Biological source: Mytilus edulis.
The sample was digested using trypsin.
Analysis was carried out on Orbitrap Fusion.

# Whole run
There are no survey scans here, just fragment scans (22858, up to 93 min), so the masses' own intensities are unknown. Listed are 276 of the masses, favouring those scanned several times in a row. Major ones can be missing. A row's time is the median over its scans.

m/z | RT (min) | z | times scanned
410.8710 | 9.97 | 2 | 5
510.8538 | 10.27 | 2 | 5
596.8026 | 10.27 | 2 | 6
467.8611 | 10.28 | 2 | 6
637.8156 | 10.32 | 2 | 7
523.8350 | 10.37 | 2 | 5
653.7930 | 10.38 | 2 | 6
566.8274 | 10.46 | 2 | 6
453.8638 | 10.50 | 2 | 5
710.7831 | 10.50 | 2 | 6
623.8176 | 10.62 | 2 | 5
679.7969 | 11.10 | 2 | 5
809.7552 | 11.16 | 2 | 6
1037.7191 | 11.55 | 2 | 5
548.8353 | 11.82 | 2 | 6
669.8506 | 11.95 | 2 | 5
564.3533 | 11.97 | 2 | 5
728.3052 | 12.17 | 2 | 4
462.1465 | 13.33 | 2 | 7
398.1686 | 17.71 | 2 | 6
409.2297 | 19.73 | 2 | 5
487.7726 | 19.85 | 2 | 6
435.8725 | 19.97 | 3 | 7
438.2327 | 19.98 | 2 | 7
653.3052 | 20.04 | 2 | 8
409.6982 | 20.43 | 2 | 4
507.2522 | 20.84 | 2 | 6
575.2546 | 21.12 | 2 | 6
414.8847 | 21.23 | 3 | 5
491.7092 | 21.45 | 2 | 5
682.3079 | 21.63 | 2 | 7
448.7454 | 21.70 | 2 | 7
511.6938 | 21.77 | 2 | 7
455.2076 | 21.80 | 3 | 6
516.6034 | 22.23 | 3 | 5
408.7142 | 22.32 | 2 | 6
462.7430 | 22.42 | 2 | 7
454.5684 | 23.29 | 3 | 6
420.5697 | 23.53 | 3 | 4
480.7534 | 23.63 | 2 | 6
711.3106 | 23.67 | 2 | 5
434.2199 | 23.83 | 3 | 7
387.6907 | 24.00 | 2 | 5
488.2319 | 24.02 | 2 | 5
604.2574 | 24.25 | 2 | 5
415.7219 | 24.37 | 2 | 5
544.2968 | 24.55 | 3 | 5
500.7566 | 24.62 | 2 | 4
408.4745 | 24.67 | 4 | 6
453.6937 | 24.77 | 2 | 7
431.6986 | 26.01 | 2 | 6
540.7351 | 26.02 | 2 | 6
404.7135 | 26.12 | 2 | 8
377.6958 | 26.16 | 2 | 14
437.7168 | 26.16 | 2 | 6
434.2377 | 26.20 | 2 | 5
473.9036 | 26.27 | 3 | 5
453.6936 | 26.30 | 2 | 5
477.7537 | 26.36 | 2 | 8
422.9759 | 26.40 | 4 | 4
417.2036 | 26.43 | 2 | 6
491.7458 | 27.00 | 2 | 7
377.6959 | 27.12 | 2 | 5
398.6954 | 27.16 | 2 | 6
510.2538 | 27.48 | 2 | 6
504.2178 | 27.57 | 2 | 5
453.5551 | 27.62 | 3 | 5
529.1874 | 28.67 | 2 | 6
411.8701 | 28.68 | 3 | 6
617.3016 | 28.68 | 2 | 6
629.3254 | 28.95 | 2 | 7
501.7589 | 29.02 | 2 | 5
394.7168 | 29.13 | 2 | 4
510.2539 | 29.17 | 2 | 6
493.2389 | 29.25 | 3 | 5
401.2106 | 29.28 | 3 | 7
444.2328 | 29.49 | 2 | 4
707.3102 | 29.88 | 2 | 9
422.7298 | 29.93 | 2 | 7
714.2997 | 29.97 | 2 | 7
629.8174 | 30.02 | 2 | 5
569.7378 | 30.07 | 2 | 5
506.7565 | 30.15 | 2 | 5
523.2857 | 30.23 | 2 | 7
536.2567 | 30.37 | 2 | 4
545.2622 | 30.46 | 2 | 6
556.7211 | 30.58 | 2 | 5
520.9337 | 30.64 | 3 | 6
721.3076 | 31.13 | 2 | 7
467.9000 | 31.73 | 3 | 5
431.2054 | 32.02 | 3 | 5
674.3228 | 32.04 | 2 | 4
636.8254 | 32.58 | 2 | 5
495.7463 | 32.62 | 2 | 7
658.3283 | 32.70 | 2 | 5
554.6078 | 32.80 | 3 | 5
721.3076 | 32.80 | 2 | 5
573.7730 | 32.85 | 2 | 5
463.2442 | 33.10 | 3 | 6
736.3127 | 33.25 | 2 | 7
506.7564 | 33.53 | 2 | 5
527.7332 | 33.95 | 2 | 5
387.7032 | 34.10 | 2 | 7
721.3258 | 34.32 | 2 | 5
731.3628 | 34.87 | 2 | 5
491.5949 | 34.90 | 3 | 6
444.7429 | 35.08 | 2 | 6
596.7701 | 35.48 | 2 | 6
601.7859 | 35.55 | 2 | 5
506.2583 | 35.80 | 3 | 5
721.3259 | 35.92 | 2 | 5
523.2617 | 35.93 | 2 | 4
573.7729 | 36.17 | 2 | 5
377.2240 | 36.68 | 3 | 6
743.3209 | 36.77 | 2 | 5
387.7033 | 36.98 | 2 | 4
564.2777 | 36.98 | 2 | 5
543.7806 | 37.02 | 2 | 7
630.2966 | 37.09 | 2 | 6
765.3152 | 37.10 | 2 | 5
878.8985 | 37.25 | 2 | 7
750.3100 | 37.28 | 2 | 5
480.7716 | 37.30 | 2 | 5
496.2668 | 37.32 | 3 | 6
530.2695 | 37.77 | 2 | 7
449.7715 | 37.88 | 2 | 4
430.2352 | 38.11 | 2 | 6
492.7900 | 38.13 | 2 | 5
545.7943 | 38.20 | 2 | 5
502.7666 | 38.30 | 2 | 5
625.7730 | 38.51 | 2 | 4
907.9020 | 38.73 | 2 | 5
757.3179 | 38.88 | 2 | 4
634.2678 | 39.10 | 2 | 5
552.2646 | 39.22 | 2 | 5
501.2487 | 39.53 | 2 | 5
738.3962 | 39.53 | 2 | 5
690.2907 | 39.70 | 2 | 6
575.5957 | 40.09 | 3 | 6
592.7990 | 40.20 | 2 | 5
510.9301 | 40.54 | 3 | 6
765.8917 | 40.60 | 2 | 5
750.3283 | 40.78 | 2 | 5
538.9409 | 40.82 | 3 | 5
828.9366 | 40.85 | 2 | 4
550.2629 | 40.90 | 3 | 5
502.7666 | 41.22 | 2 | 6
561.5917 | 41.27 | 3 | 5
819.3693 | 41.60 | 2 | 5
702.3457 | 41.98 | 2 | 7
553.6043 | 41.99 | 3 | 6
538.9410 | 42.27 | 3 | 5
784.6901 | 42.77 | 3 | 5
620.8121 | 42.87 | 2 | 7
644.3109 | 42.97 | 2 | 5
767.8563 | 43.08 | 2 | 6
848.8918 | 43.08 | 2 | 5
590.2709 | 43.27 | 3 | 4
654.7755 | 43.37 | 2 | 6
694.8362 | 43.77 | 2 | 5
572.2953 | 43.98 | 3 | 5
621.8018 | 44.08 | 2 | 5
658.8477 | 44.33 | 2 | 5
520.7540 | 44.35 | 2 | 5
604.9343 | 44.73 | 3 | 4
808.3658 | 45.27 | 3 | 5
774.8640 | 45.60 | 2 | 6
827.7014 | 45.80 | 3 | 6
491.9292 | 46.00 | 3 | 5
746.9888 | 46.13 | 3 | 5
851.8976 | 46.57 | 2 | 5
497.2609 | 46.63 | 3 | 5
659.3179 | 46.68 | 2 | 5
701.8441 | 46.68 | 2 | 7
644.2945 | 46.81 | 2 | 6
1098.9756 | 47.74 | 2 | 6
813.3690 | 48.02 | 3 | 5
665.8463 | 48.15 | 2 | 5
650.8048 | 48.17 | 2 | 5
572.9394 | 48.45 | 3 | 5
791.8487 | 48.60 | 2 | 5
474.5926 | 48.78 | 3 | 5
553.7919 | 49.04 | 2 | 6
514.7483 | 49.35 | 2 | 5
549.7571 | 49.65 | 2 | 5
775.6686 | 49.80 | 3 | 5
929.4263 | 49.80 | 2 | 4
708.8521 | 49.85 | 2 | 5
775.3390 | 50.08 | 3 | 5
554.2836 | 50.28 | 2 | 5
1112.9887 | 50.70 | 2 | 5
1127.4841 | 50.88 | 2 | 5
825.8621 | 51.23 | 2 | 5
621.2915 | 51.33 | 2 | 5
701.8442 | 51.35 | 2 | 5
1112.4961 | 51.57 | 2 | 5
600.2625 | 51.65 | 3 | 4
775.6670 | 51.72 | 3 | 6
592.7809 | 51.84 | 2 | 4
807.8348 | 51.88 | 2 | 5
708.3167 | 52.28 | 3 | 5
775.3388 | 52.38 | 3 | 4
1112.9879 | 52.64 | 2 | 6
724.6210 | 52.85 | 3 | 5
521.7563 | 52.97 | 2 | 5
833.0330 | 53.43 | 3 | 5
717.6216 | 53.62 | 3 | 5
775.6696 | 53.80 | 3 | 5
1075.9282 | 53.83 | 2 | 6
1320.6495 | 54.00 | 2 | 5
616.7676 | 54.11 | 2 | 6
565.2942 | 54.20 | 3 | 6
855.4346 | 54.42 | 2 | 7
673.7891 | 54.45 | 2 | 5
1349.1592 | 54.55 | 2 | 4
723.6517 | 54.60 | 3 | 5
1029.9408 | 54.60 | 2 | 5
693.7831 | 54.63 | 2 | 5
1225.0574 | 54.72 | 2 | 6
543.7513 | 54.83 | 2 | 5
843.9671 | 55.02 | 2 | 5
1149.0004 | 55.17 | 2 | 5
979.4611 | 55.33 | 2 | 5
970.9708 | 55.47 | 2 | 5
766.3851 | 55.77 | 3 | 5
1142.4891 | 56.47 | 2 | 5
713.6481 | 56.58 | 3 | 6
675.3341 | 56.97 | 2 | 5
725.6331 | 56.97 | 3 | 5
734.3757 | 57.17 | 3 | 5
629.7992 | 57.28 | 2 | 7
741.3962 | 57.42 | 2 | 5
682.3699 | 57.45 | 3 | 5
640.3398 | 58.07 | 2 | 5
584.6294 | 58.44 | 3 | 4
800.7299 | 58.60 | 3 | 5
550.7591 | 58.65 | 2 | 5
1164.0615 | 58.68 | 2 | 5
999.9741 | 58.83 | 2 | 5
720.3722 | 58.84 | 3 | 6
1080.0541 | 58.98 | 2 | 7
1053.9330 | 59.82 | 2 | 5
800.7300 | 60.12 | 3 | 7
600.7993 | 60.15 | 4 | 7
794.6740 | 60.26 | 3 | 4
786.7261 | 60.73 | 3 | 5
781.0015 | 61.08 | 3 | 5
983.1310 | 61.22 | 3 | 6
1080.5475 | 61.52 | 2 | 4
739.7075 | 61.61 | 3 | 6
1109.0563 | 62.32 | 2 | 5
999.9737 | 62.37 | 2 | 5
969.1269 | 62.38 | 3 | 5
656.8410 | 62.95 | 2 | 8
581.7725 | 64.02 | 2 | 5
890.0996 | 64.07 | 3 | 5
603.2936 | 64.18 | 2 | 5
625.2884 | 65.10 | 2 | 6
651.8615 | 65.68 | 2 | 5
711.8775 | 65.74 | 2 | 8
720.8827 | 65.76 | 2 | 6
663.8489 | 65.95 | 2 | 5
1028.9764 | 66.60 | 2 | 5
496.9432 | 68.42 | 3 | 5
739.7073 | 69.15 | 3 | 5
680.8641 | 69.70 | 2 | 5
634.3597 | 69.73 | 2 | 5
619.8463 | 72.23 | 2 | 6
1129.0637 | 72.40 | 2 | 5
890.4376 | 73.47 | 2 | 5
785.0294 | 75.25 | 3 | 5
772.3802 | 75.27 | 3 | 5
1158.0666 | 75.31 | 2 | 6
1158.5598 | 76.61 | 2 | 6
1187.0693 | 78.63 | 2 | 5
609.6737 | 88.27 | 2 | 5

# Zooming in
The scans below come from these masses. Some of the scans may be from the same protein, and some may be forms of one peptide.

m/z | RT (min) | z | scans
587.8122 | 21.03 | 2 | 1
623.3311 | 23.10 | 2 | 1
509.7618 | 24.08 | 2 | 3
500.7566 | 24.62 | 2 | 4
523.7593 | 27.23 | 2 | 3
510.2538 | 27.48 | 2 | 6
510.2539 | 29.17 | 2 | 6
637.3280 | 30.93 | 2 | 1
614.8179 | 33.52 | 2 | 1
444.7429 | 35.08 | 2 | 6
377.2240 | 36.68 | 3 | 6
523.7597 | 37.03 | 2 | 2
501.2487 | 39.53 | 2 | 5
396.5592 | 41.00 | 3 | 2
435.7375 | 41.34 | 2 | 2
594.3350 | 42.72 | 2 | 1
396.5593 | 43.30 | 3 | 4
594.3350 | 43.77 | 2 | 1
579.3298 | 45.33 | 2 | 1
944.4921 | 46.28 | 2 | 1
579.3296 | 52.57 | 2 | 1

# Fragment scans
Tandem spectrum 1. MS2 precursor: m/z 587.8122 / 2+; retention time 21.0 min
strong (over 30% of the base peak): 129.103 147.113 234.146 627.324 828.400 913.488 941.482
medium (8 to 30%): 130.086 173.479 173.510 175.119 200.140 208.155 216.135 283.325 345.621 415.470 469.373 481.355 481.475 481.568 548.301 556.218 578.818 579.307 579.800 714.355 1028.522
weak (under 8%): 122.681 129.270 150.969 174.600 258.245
Top hit: RQLNDSNLSK
Match probability: 99%
Explained peaks:
- y1-H2O, 129.103
- y1-NH3, 130.086
- y1, 147.113
- y2-H2O, 216.135
- y2, 234.146
- y5, 548.301
- precursor-NH3 2+, 579.307
- b5, 627.324
- b6, 714.355
- b7, 828.400
- a8, 913.488
- b8, 941.482
- b9, 1028.522

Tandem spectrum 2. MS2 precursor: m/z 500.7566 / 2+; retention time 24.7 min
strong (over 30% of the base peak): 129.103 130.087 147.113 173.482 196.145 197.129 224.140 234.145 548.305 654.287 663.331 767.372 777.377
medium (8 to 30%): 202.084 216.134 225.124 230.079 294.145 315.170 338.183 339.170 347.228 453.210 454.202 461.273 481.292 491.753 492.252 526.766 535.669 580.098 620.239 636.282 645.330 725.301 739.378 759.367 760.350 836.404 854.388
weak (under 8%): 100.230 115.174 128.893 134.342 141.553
Top hit: no peptide assigned

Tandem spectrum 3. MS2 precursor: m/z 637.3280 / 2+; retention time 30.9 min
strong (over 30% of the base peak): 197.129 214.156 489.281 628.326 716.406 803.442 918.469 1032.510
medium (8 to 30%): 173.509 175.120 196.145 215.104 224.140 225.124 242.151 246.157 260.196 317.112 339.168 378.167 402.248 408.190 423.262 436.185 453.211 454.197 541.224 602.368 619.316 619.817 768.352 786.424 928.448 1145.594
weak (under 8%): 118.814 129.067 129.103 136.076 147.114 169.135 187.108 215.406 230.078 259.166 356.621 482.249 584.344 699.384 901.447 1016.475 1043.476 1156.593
Top hit: QLNDSNLSK(fo)AR
Match probability: 90%
Explained peaks:
- y1, 175.120
- a2, 214.156
- b2-H2O, 224.140
- b2-NH3, 225.124
- ND internal, 230.078
- b2, 242.151
- y2, 246.157
- NDS internal, 317.112
- b3-NH3, 339.168
- y3, 402.248
- b4-H2O, 453.211
- b4-NH3, 454.197
- y4, 489.281
- b5-NH3, 541.224
- y5, 602.368
- precursor-H2O 2+, 628.326
- y6-NH3, 699.384
- y6, 716.406
- b7-NH3, 768.352
- y7, 803.442
- y8-NH3, 901.447
- y8, 918.469
- y9, 1032.510
- y10, 1145.594

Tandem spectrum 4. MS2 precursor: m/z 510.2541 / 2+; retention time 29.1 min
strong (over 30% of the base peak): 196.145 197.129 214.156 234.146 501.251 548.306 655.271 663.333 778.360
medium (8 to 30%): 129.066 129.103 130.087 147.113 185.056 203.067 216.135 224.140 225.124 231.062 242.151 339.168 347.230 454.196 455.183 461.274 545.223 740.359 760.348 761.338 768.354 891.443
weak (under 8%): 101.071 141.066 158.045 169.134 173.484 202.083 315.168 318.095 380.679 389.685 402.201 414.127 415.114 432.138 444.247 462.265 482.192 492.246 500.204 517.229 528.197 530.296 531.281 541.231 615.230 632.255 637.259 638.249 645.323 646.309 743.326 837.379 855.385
Compared with scan 1, this peptide measures about 155.12 Da lighter. Shared peaks include that scan's y1, y2 and y5.
Top hit: QLN(deam)DSNLSK
Match probability: 99%
Explained peaks:
- a1, 101.071
- y1-H2O, 129.103
- y1-NH3, 130.087
- y1, 147.113
- DS-H2O internal, 185.056
- SN internal, 202.083
- DS internal, 203.067
- a2, 214.156
- y2-H2O, 216.135
- b2-H2O, 224.140
- b2-NH3, 225.124
- N(deam)D internal, 231.062
- y2, 234.146
- b2, 242.151
- SNL internal, 315.168
- N(deam)DS internal, 318.095
- b3-H2O, 339.168
- y3, 347.230
- y7-H2O 2+, 380.679
- y7 2+, 389.685
- SNLS internal, 402.201
- N(deam)DSN internal, 432.138
- y4-NH3, 444.247
- b4-H2O, 454.196
- b4-NH3, 455.183
- y4, 461.274
- precursor-H2O 2+, 501.251
- y5-H2O, 530.296
- y5-NH3, 531.281
- b5-H2O, 541.231
- y5, 548.306
- y6-H2O, 645.323
- y6-NH3, 646.309
- b6-H2O, 655.271
- y6, 663.333
- y7-H2O, 760.348
- y7-NH3, 761.338
- b7-H2O, 768.354
- y7, 778.360
- b8-H2O, 855.385
- y8, 891.443

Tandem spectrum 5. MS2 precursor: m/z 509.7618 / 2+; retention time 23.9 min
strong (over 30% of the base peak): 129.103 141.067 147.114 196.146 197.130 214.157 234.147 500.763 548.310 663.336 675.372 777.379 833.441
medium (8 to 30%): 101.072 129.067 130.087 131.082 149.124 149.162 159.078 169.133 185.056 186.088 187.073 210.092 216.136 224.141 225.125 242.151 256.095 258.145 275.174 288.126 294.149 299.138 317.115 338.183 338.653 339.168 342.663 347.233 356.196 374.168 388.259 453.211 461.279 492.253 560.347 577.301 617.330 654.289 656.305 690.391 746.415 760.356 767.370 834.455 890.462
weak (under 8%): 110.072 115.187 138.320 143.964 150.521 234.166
Compared with scan 4, the neutral mass is about 0.98 Da lighter. Recurring here: scan 4's b2, y1, y2, y3, y4, y5 and y6. Shifted by that mass: scan 4's y7 to 777.379, y8 to 890.462.
Top hit: QLNDSNLSK
Match probability: 99%
Explained peaks:
- a1, 101.072
- y1-H2O, 129.103
- y1-NH3, 130.087
- y1, 147.114
- a2, 214.157
- y2-H2O, 216.136
- b2-H2O, 224.141
- b2-NH3, 225.125
- y2, 234.147
- b2, 242.151
- b3-H2O, 338.183
- b3-NH3, 339.168
- y3, 347.233
- b3, 356.196
- b4-H2O, 453.211
- y4, 461.279
- precursor-H2O 2+, 500.763
- y5, 548.310
- b6-H2O, 654.289
- y6, 663.336
- y7-NH3, 760.356
- b7-H2O, 767.370
- y7, 777.379
- y8, 890.462
Another precursor seems to contribute: ADSADTALQK, charge 2, m/z 510.25; its peaks: b2 187.073, y2 275.174, y3 388.259, y5 560.347, y6 675.372, y8 833.441

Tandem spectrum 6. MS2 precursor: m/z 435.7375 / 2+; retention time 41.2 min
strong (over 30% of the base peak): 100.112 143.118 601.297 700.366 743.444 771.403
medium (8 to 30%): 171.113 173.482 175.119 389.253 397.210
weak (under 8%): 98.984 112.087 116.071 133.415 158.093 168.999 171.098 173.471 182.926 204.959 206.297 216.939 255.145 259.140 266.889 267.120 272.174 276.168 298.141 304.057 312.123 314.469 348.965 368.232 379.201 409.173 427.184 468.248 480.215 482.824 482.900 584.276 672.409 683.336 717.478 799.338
Top hit: VAVD(-h2o)DLTR
Match probability: 45%
Close rivals: VAVDD(-h2o)LTR 45%
Positional isomers that this scan does not fully resolve.
Explained peaks for the first candidate:
- imm(R-NH3), 112.087
- a2, 143.118
- y1-NH3, 158.093
- b2, 171.113
- y1, 175.119
- y2-NH3, 259.140
- y2, 276.168
- VD(-h2o)D internal, 312.123
- y3, 389.253
- D(-h2o)DLT internal, 427.184
- y5-NH3, 584.276
- y5, 601.297
- y6-NH3, 683.336
- y6, 700.366
- y7, 771.403

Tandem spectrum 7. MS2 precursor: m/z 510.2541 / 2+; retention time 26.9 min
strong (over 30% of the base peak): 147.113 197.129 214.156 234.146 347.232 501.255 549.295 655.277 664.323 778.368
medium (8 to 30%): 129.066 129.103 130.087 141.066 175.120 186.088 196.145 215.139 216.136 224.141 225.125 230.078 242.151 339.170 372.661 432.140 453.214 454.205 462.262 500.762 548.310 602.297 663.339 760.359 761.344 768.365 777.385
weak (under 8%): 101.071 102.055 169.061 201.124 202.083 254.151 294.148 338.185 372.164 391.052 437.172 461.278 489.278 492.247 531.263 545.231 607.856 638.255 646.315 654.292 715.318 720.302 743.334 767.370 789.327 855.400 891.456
Same precursor as scan 4, but 2 min earlier. A modification may sit on another residue here, which would move the fragments between the two sites. The peaks in common include scan 4's b2, y1, y2, y3, y7 and y8.
Top hit: QLNDSN(deam)LSK
Match probability: 98%
Explained peaks:
- a1, 101.071
- y1-H2O, 129.103
- y1-NH3, 130.087
- y1, 147.113
- LS internal, 201.124
- ND-CO internal, 202.083
- a2, 214.156
- y2-H2O, 216.136
- b2-H2O, 224.141
- b2-NH3, 225.125
- ND internal, 230.078
- y2, 234.146
- b2, 242.151
- b3-H2O, 338.185
- b3-NH3, 339.170
- y3, 347.232
- NDSN(deam) internal, 432.140
- b4-H2O, 453.214
- b4-NH3, 454.205
- y4, 462.262
- precursor-H2O 2+, 501.255
- y5, 549.295
- y6-H2O, 646.315
- b6-H2O, 655.277
- y6, 664.323
- y7-H2O, 760.359
- y7-NH3, 761.344
- b7-H2O, 768.365
- y7, 778.368
- b8-H2O, 855.400
- y8, 891.456

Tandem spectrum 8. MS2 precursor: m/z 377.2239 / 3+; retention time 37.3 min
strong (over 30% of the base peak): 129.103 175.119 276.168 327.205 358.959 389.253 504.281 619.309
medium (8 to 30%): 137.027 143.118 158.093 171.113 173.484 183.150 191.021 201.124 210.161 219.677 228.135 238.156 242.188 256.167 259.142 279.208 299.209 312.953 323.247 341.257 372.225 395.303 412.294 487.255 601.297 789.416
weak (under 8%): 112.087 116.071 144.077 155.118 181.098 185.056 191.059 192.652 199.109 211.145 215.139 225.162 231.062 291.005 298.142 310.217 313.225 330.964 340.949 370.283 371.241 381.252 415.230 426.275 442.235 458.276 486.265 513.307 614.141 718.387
Top hit: LKVAVDDLTR
Match probability: 99%
Explained peaks:
- imm(R-NH3), 112.087
- VA-CO internal, 143.118
- y1-NH3, 158.093
- VA internal, 171.113
- y1, 175.119
- LT internal, 215.139
- b2-NH3, 225.162
- DD internal, 231.062
- b2, 242.188
- y2-NH3, 259.142
- y2, 276.168
- KVA internal, 299.209
- b3-H2O, 323.247
- b3, 341.257
- y3-H2O, 371.241
- y3-NH3, 372.225
- y3, 389.253
- b4, 412.294
- y4-H2O, 486.265
- y4-NH3, 487.255
- y4, 504.281
- y5-H2O, 601.297
- y5, 619.309
- y7, 789.416

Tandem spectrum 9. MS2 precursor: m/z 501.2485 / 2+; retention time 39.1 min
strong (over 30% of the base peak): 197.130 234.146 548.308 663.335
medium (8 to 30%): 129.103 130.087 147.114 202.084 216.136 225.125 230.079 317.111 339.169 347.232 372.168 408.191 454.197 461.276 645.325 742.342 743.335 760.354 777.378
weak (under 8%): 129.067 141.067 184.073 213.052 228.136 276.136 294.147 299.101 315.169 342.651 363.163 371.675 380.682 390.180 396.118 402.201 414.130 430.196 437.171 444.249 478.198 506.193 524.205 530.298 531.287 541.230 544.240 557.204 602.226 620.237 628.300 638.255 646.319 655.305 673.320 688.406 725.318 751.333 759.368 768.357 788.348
Relative to scan 5, this peptide measures about 17.03 Da lighter. Recurring here: that scan's y1, y2, y3, y4, y5, y6 and y7. Moved by the same mass: that scan's b2 to 225.125, b3 to 339.169.
Top hit: (pyro)-QLNDSNLSK
Match probability: 99%
Explained peaks:
- y1-H2O, 129.103
- y1-NH3, 130.087
- y1, 147.114
- SN-H2O internal, 184.073
- a2, 197.130
- SN internal, 202.084
- y2-H2O, 216.136
- b2, 225.125
- LN internal, 228.136
- ND internal, 230.079
- y2, 234.146
- NDS-H2O internal, 299.101
- SNL internal, 315.169
- NDS internal, 317.111
- b3, 339.169
- y3, 347.232
- y7-NH3 2+, 380.682
- SNLS internal, 402.201
- LNDS internal, 430.196
- b4-NH3, 437.171
- y4-NH3, 444.249
- b4, 454.197
- y4, 461.276
- b5-NH3, 524.205
- y5-H2O, 530.298
- y5-NH3, 531.287
- b5, 541.230
- y5, 548.308
- y6-H2O, 645.325
- y6, 663.335
- b7-NH3, 751.333
- y7-H2O, 759.368
- y7-NH3, 760.354
- b7, 768.357
- y7, 777.378

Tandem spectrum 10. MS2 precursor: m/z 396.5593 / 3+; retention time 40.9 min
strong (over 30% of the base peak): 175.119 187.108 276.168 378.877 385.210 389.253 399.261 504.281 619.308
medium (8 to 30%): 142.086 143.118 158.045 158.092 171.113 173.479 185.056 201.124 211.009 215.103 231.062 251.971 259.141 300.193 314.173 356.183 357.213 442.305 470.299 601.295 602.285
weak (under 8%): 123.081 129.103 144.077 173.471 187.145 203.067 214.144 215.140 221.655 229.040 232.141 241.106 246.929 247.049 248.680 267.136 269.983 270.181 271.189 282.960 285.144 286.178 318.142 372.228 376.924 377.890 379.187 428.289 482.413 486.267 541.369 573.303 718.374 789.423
Relative to scan 8, the neutral mass is about 58.01 Da heavier. Shared peaks include that scan's y1, y2, y3, y4 and y5. Shifted by that mass: scan 8's b2 to 300.193, b3 to 399.261, b4 to 470.299.
Top hit: LK(cm)VAVDDLTR
Match probability: 70%
Explained peaks:
- b2-NH3 2+, 142.086
- VA-CO internal, 143.118
- y1-NH3, 158.092
- VA internal, 171.113
- y1, 175.119
- VD-CO internal, 187.108
- LT-CO internal, 187.145
- DD-CO internal, 203.067
- VD internal, 215.103
- LT internal, 215.140
- DD internal, 231.062
- y2-NH3, 259.141
- VAV internal, 270.181
- y2, 276.168
- K(cm)V internal, 286.178
- b2, 300.193
- K(cm)VA internal, 357.213
- y3-NH3, 372.228
- VAVD internal, 385.210
- y3, 389.253
- b3, 399.261
- a4, 442.305
- b4, 470.299
- y4-H2O, 486.267
- y4, 504.281
- y5-H2O, 601.295
- y5-NH3, 602.285
- y5, 619.308
- y6, 718.374

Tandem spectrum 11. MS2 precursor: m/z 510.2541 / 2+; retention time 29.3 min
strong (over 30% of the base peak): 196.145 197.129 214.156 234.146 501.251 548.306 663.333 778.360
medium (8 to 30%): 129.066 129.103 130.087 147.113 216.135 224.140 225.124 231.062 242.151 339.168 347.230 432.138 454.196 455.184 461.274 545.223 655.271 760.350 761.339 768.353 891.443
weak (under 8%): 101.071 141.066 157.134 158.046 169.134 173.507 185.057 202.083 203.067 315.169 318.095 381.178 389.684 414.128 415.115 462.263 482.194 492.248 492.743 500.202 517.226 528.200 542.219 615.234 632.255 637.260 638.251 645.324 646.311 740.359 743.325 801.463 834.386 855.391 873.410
The same precursor as scan 4 and at about the same time. Recurring here: scan 4's y2, y3, y4, y5, y6, y7, y7 2+ and y8.
Top hit: QLN(deam)DSNLSK
Match probability: 99%
Explained peaks:
- a1, 101.071
- y1-H2O, 129.103
- y1-NH3, 130.087
- y1, 147.113
- DS-H2O internal, 185.057
- SN internal, 202.083
- DS internal, 203.067
- a2, 214.156
- y2-H2O, 216.135
- b2-H2O, 224.140
- b2-NH3, 225.124
- N(deam)D internal, 231.062
- y2, 234.146
- b2, 242.151
- SNL internal, 315.169
- N(deam)DS internal, 318.095
- b3-H2O, 339.168
- y3, 347.230
- y7 2+, 389.684
- N(deam)DSN internal, 432.138
- b4-H2O, 454.196
- b4-NH3, 455.184
- y4, 461.274
- precursor-H2O 2+, 501.251
- y5, 548.306
- y6-H2O, 645.324
- y6-NH3, 646.311
- b6-H2O, 655.271
- y6, 663.333
- y7-H2O, 760.350
- y7-NH3, 761.339
- b7-H2O, 768.353
- y7, 778.360
- b8-H2O, 855.391
- y8, 891.443

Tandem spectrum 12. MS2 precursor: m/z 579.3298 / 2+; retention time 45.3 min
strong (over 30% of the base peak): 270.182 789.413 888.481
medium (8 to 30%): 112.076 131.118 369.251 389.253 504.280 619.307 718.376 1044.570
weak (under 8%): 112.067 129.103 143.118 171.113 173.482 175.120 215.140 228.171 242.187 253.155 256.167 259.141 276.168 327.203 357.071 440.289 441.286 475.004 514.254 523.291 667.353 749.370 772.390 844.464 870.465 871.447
Relative to scan 8, the neutral mass is about 28.00 Da heavier. The peaks in common include scan 8's y1, y2, y3, y4, y5 and y7. Moved by the same mass: scan 8's b2 to 270.182, b3 to 369.251, b4 to 440.289.
Top hit: LK(fo)VAVDDLTR
Match probability: 90%
Explained peaks:
- VA-CO internal, 143.118
- VA internal, 171.113
- y1, 175.120
- LT internal, 215.140
- K(fo)V-CO internal, 228.171
- a2, 242.187
- b2-NH3, 253.155
- K(fo)V internal, 256.167
- y2-NH3, 259.141
- b2, 270.182
- y2, 276.168
- K(fo)VA internal, 327.203
- b3, 369.251
- y3, 389.253
- b4, 440.289
- y4, 504.280
- y5, 619.307
- y6, 718.376
- y7-NH3, 772.390
- y7, 789.413
- y8-H2O, 870.465
- y8, 888.481
- y9, 1044.570

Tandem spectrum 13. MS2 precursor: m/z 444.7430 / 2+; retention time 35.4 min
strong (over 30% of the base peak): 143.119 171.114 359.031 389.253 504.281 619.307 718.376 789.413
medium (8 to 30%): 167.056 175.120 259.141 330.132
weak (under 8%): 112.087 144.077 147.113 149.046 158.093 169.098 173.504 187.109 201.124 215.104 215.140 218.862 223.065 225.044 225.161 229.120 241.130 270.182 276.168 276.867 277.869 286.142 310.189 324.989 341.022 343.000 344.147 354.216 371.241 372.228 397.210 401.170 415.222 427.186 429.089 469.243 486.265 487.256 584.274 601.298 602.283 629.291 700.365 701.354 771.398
Compared with scan 8, this peptide measures about 241.18 Da lighter. Shared peaks include scan 8's y1, y2, y3, y4, y5 and y7. Moved by the same mass: that scan's b4 to 171.114 (b2 here).
Top hit: VAVDDLTR
Match probability: 99%
Explained peaks:
- imm(R-NH3), 112.087
- a2, 143.119
- y1-NH3, 158.093
- b2, 171.114
- y1, 175.120
- VD-CO internal, 187.109
- DL-CO internal, 201.124
- VD internal, 215.104
- LT internal, 215.140
- DL internal, 229.120
- y2-NH3, 259.141
- b3, 270.182
- y2, 276.168
- AVD internal, 286.142
- VDD internal, 330.132
- DDL internal, 344.147
- y3-H2O, 371.241
- y3-NH3, 372.228
- y3, 389.253
- AVDD internal, 401.170
- y4-H2O, 486.265
- y4-NH3, 487.256
- y4, 504.281
- y5-H2O, 601.298
- y5-NH3, 602.283
- y5, 619.307
- y6-H2O, 700.365
- y6-NH3, 701.354
- y6, 718.376
- y7-H2O, 771.398
- y7, 789.413

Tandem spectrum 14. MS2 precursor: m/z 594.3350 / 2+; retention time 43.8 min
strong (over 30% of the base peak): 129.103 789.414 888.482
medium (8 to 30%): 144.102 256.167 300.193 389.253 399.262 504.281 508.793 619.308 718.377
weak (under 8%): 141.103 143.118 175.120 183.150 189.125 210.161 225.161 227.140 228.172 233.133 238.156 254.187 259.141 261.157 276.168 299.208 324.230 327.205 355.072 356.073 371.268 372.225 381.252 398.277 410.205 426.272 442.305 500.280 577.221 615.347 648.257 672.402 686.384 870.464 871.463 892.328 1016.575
Top hit: unassigned

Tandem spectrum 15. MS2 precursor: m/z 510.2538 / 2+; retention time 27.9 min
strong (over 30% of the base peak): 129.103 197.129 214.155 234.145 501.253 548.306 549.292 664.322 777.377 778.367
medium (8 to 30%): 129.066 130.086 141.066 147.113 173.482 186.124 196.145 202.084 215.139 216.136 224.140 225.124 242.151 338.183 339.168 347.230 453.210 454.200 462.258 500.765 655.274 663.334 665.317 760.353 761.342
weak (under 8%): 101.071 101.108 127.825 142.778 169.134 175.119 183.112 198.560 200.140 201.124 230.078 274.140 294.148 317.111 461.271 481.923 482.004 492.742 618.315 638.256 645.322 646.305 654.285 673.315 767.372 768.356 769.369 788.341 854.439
Same precursor as scan 4. A modification may sit on another residue here, which would move the fragments between the two sites. The peaks in common include scan 4's b2, y1, y2, y3 and y7.
Top hit: QLNDSN(deam)LSK
Match probability: 95%
Explained peaks:
- a1, 101.071
- imm(K), 101.108
- y1-H2O, 129.103
- y1-NH3, 130.086
- y1, 147.113
- LS-H2O internal, 183.112
- LS internal, 201.124
- ND-CO internal, 202.084
- a2, 214.155
- y2-H2O, 216.136
- b2-H2O, 224.140
- b2-NH3, 225.124
- ND internal, 230.078
- y2, 234.145
- b2, 242.151
- NDS internal, 317.111
- b3-H2O, 338.183
- b3-NH3, 339.168
- y3, 347.230
- b4-H2O, 453.210
- b4-NH3, 454.200
- y4, 462.258
- precursor-H2O 2+, 501.253
- y5, 549.292
- y6-H2O, 646.305
- b6-H2O, 655.274
- y6, 664.322
- y7-H2O, 760.353
- y7-NH3, 761.342
- b7-H2O, 768.356
- y7, 778.367

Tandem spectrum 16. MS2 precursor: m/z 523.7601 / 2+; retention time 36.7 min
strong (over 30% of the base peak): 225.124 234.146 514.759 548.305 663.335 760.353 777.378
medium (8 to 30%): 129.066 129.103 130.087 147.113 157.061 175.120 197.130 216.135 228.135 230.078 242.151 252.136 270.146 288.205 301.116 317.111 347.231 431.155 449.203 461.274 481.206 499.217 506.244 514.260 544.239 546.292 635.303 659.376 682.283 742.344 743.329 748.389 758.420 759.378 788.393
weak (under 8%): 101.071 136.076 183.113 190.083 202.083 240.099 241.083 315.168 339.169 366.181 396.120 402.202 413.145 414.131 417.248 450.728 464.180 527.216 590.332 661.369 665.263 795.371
Relative to scan 5, the neutral mass is about 28.00 Da heavier. The peaks in common include that scan's y1, y2, y3, y4, y5, y6 and y7. Shifted by that mass: scan 5's b2 to 270.146.
Top hit: (fo)-QLNDSNLSK
Match probability: 90%
Explained peaks:
- imm(Q), 101.071
- a1, 129.066
- y1-H2O, 129.103
- y1-NH3, 130.087
- y1, 147.113
- b1, 157.061
- SN internal, 202.083
- y2-H2O, 216.135
- LN internal, 228.135
- ND internal, 230.078
- y2, 234.146
- a2, 242.151
- b2-H2O, 252.136
- b2, 270.146
- SNL internal, 315.168
- NDS internal, 317.111
- y3, 347.231
- b3-H2O, 366.181
- SNLS internal, 402.202
- NDSN internal, 431.155
- y4, 461.274
- b4-H2O, 481.206
- b4, 499.217
- precursor-H2O 2+, 514.759
- y5, 548.305
- y6, 663.335
- b6-H2O, 682.283
- y7-NH3, 760.353
- y7, 777.378
- b7-H2O, 795.371

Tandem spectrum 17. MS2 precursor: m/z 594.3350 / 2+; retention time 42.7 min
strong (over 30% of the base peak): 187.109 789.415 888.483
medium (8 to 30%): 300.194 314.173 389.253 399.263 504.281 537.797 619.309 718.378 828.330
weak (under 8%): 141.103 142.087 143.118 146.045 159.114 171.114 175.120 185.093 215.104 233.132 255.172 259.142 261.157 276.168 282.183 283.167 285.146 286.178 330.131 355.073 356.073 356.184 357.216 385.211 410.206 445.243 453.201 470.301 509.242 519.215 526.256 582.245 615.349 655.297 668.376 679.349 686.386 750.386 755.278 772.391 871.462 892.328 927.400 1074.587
Compared with scan 8, the neutral mass is about 58.01 Da heavier. Shared peaks include that scan's y1, y2, y3, y4, y5 and y7. Moved by the same mass: that scan's b2 to 300.194, b3 to 399.263, b4 to 470.301.
Top hit: LK(cm)VAVDDLTR
Match probability: 75%
Explained peaks:
- VA-CO internal, 143.118
- VA internal, 171.114
- y1, 175.120
- VD-CO internal, 187.109
- VD internal, 215.104
- y2-NH3, 259.142
- y2, 276.168
- b2-H2O, 282.183
- b2-NH3, 283.167
- K(cm)V internal, 286.178
- b2, 300.194
- VDD internal, 330.131
- K(cm)VA internal, 357.216
- VAVD internal, 385.211
- y3, 389.253
- b3, 399.263
- b4, 470.301
- y4, 504.281
- y9 2+, 537.797
- y5, 619.309
- y6, 718.378
- y7-NH3, 772.391
- y7, 789.415
- y8-NH3, 871.462
- y8, 888.483
- y9, 1074.587

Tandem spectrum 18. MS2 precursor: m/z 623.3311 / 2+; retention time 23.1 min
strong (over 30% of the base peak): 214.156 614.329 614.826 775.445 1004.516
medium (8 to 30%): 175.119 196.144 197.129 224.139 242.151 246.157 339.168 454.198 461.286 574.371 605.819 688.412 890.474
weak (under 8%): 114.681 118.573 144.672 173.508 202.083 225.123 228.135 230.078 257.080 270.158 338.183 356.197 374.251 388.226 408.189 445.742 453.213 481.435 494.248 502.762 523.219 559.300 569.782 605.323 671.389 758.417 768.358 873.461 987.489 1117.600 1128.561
Relative to scan 3, this peptide measures about 27.99 Da lighter. The peaks in common include scan 3's b2, y1 and y2. Moved by the same mass: scan 3's y3 to 374.251, y4 to 461.286, y5 to 574.371, y6 to 688.412, y7 to 775.445.
Top hit: QLNDSNLSKAR
Match probability: 99%
Explained peaks:
- y1, 175.119
- SN internal, 202.083
- a2, 214.156
- b2-H2O, 224.139
- b2-NH3, 225.123
- LN internal, 228.135
- ND internal, 230.078
- b2, 242.151
- y2, 246.157
- b3-H2O, 338.183
- b3-NH3, 339.168
- b3, 356.197
- y3, 374.251
- y7 2+, 388.226
- y8 2+, 445.742
- b4-H2O, 453.213
- b4-NH3, 454.198
- y4, 461.286
- y9-NH3 2+, 494.248
- y9 2+, 502.762
- y10 2+, 559.300
- y5, 574.371
- precursor-H2O 2+, 614.329
- precursor-NH3 2+, 614.826
- y6-NH3, 671.389
- y6, 688.412
- y7-NH3, 758.417
- b7-NH3, 768.358
- y7, 775.445
- y8, 890.474
- y9-NH3, 987.489
- y9, 1004.516
- y10, 1117.600

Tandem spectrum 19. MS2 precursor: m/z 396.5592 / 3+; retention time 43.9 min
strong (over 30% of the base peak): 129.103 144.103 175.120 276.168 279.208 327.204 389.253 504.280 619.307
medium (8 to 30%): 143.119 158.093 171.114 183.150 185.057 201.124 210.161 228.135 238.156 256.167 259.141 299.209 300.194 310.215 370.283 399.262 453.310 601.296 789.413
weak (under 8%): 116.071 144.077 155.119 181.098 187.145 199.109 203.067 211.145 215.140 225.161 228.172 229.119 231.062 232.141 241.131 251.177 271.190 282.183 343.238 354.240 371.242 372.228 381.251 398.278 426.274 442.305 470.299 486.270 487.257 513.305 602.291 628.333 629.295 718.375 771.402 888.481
Relative to scan 8, this peptide measures about 58.01 Da heavier. The peaks in common include that scan's y1, y2, y3, y4, y5 and y7. Shifted by that mass: scan 8's b2 to 300.194, b3 to 399.262, b4 to 470.299.
Top hit: LK(cm)VAVDDLTR
Match probability: 75%
Explained peaks:
- VA-CO internal, 143.119
- y1-NH3, 158.093
- VA internal, 171.114
- y1, 175.120
- LT-CO internal, 187.145
- DL-CO internal, 201.124
- DD-CO internal, 203.067
- LT internal, 215.140
- DL internal, 229.119
- DD internal, 231.062
- y2-NH3, 259.141
- y2, 276.168
- b2-H2O, 282.183
- b2, 300.194
- y3-H2O, 371.242
- y3-NH3, 372.228
- b3-H2O, 381.251
- y3, 389.253
- b3, 399.262
- a4, 442.305
- b4, 470.299
- y4-H2O, 486.270
- y4-NH3, 487.257
- y4, 504.280
- y5-H2O, 601.296
- y5, 619.307
- y6, 718.375
- y7-H2O, 771.402
- y7, 789.413
- y8, 888.481

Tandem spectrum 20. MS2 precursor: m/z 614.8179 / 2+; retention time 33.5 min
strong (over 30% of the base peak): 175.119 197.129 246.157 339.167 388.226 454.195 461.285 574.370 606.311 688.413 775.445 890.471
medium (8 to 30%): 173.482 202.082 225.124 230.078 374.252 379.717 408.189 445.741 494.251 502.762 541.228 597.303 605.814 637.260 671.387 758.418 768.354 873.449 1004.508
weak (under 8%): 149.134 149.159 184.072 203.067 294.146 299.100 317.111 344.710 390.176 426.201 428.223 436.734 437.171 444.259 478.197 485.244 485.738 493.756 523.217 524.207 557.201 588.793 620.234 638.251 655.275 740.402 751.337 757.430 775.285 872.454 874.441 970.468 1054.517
Against scan 18, the neutral mass is about 17.03 Da lighter. Recurring here: scan 18's y5, y6, y7, y7 2+, y8, y8 2+, y9 and y9 2+. Shifted by that mass: that scan's b2 to 225.124, b3 to 339.167.
Top hit: (pyro)-QLNDSNLSKAR
Match probability: 99%
Explained peaks:
- y1, 175.119
- SN-H2O internal, 184.072
- a2, 197.129
- SN internal, 202.082
- DS internal, 203.067
- b2, 225.124
- ND internal, 230.078
- y2, 246.157
- NDS-H2O internal, 299.100
- NDS internal, 317.111
- b3, 339.167
- y6 2+, 344.710
- y3, 374.252
- y7-NH3 2+, 379.717
- y7 2+, 388.226
- a4, 426.201
- y8-H2O 2+, 436.734
- b4-NH3, 437.171
- y4-NH3, 444.259
- y8 2+, 445.741
- b4, 454.195
- y4, 461.285
- y9-H2O 2+, 493.756
- y9-NH3 2+, 494.251
- y9 2+, 502.762
- b5-H2O, 523.217
- b5, 541.228
- y5, 574.370
- precursor-H2O 2+, 605.814
- precursor-NH3 2+, 606.311
- b6-H2O, 637.260
- b6, 655.275
- y6-NH3, 671.387
- y6, 688.413
- y7-H2O, 757.430
- y7-NH3, 758.418
- b7, 768.354
- y7, 775.445
- y8-H2O, 872.454
- y8-NH3, 873.449
- y8, 890.471
- y9, 1004.508
- b10, 1054.517

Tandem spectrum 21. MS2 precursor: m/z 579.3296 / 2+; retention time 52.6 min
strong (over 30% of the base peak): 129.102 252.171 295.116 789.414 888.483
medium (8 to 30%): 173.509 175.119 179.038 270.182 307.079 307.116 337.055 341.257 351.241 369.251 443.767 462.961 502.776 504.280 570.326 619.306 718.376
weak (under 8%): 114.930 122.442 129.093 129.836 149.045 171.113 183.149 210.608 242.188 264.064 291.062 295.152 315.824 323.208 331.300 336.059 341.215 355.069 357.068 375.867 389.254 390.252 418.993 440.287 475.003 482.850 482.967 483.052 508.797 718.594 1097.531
The same precursor as scan 12, but 7 min later. A modification may sit on another residue here, which would move the fragments between the two sites. Shared peaks include scan 12's b4, y1, y3, y4, y5, y6, y7 and y8.
Top hit: (fo)-LKVAVDDLTR
Match probability: 80%
Close rivals: LK(fo)VAVDDLTR 5%
Positional isomers that this scan does not fully resolve.
Explained peaks for the first candidate:
- VA internal, 171.113
- y1, 175.119
- a2, 242.188
- b2-H2O, 252.171
- b2, 270.182
- a3, 341.257
- b3-H2O, 351.241
- b3, 369.251
- y3, 389.254
- b4, 440.287
- y4, 504.280
- y9 2+, 508.797
- precursor-H2O 2+, 570.326
- y5, 619.306
- y6, 718.376
- y7, 789.414
- y8, 888.483

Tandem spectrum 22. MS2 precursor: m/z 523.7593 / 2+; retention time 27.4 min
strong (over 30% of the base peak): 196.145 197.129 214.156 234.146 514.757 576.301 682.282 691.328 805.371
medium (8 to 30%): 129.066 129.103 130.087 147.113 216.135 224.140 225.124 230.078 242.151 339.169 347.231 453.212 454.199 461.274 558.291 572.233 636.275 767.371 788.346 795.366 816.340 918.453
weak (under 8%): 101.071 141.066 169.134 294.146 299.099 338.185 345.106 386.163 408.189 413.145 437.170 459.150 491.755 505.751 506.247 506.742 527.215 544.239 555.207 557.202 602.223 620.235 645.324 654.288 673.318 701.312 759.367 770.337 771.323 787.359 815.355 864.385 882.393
The same precursor as scan 16, but 9 min earlier. A modification may sit on another residue here, which would move the fragments between the two sites. Shared peaks include scan 16's y1, y2, y3 and y4.
Top hit: QLNDS(fo)NLSK
Match probability: 90%
Explained peaks:
- a1, 101.071
- y1-H2O, 129.103
- y1-NH3, 130.087
- y1, 147.113
- a2, 214.156
- y2-H2O, 216.135
- b2-H2O, 224.140
- b2-NH3, 225.124
- ND internal, 230.078
- y2, 234.146
- b2, 242.151
- b3-H2O, 338.185
- b3-NH3, 339.169
- NDS(fo) internal, 345.106
- y3, 347.231
- b4-H2O, 453.212
- b4-NH3, 454.199
- NDS(fo)N internal, 459.150
- y4, 461.274
- precursor-H2O 2+, 514.757
- y5-H2O, 558.291
- y5, 576.301
- y6-H2O, 673.318
- b6-H2O, 682.282
- y6, 691.328
- y7-H2O, 787.359
- y7-NH3, 788.346
- b7-H2O, 795.366
- y7, 805.371
- b8-H2O, 882.393
- y8, 918.453

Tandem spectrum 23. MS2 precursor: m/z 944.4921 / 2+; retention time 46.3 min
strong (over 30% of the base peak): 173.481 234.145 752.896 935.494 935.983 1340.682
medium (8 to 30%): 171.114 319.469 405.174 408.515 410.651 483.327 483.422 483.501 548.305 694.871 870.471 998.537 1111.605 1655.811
Against scan 1, this peptide measures about 713.36 Da heavier. The peaks in common include scan 1's y2 and y5. Shifted by that mass: scan 1's b5 to 1340.682 (b12 here).
Top hit: VAVDDLTRQLNDSNLSK
Match probability: 90%
Explained peaks:
- b2, 171.114
- y2, 234.145
- y5, 548.305
- y12 2+, 694.871
- b8, 870.471
- precursor-H2O 2+, 935.494
- precursor-NH3 2+, 935.983
- b9, 998.537
- b10, 1111.605
- b12, 1340.682

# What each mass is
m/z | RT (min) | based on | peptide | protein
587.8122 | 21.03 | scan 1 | RQLNDSNLSK | Paramyosin (A0A8S3RM96)
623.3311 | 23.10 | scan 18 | QLNDSNLSKAR | Paramyosin (A0A8S3RM96)
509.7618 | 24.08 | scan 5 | QLNDSNLSK | Paramyosin (A0A8S3RM96)
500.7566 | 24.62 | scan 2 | unlabelled | -
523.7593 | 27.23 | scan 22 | QLNDS(fo)NLSK | Paramyosin (A0A8S3RM96)
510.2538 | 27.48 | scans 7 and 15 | QLNDSN(deam)LSK | Paramyosin (A0A8S3RM96)
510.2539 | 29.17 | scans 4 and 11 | QLN(deam)DSNLSK | Paramyosin (A0A8S3RM96)
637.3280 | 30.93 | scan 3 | QLNDSNLSK(fo)AR | Paramyosin (A0A8S3RM96)
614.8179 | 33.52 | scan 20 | (pyro)-QLNDSNLSKAR | Paramyosin (A0A8S3RM96)
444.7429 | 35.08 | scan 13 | VAVDDLTR | Paramyosin (A0A8S3RM96)
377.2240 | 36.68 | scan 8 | LKVAVDDLTR | Paramyosin (A0A8S3RM96)
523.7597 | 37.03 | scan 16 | (fo)-QLNDSNLSK | Paramyosin (A0A8S3RM96)
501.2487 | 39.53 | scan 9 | (pyro)-QLNDSNLSK | Paramyosin (A0A8S3RM96)
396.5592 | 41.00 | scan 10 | LK(cm)VAVDDLTR (uncertain) | Paramyosin (A0A8S3RM96), if the peptide is right
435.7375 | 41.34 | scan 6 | VAVD(-h2o)DLTR (site uncertain) | Paramyosin (A0A8S3RM96)
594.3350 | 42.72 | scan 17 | LK(cm)VAVDDLTR (uncertain) | Paramyosin (A0A8S3RM96), if the peptide is right
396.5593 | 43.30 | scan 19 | LK(cm)VAVDDLTR (uncertain) | Paramyosin (A0A8S3RM96), if the peptide is right
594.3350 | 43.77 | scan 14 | unlabelled | -
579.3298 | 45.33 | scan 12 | LK(fo)VAVDDLTR | Paramyosin (A0A8S3RM96)
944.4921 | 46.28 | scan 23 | VAVDDLTRQLNDSNLSK | Paramyosin (A0A8S3RM96)
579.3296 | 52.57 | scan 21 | (fo)-LKVAVDDLTR (site uncertain) | Paramyosin (A0A8S3RM96)

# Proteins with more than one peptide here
- Scans 1, 3, 4, 5, 6, 7, 8, 9, 11, 12, 13, 15, 16, 18, 20, 21, 22 and 23: 6 peptides of Paramyosin (MEDL_24660, A0A8S3RM96). These scans cover residues 185-205 of its 869 residues. Scans 10, 17 and 19 may belong here too.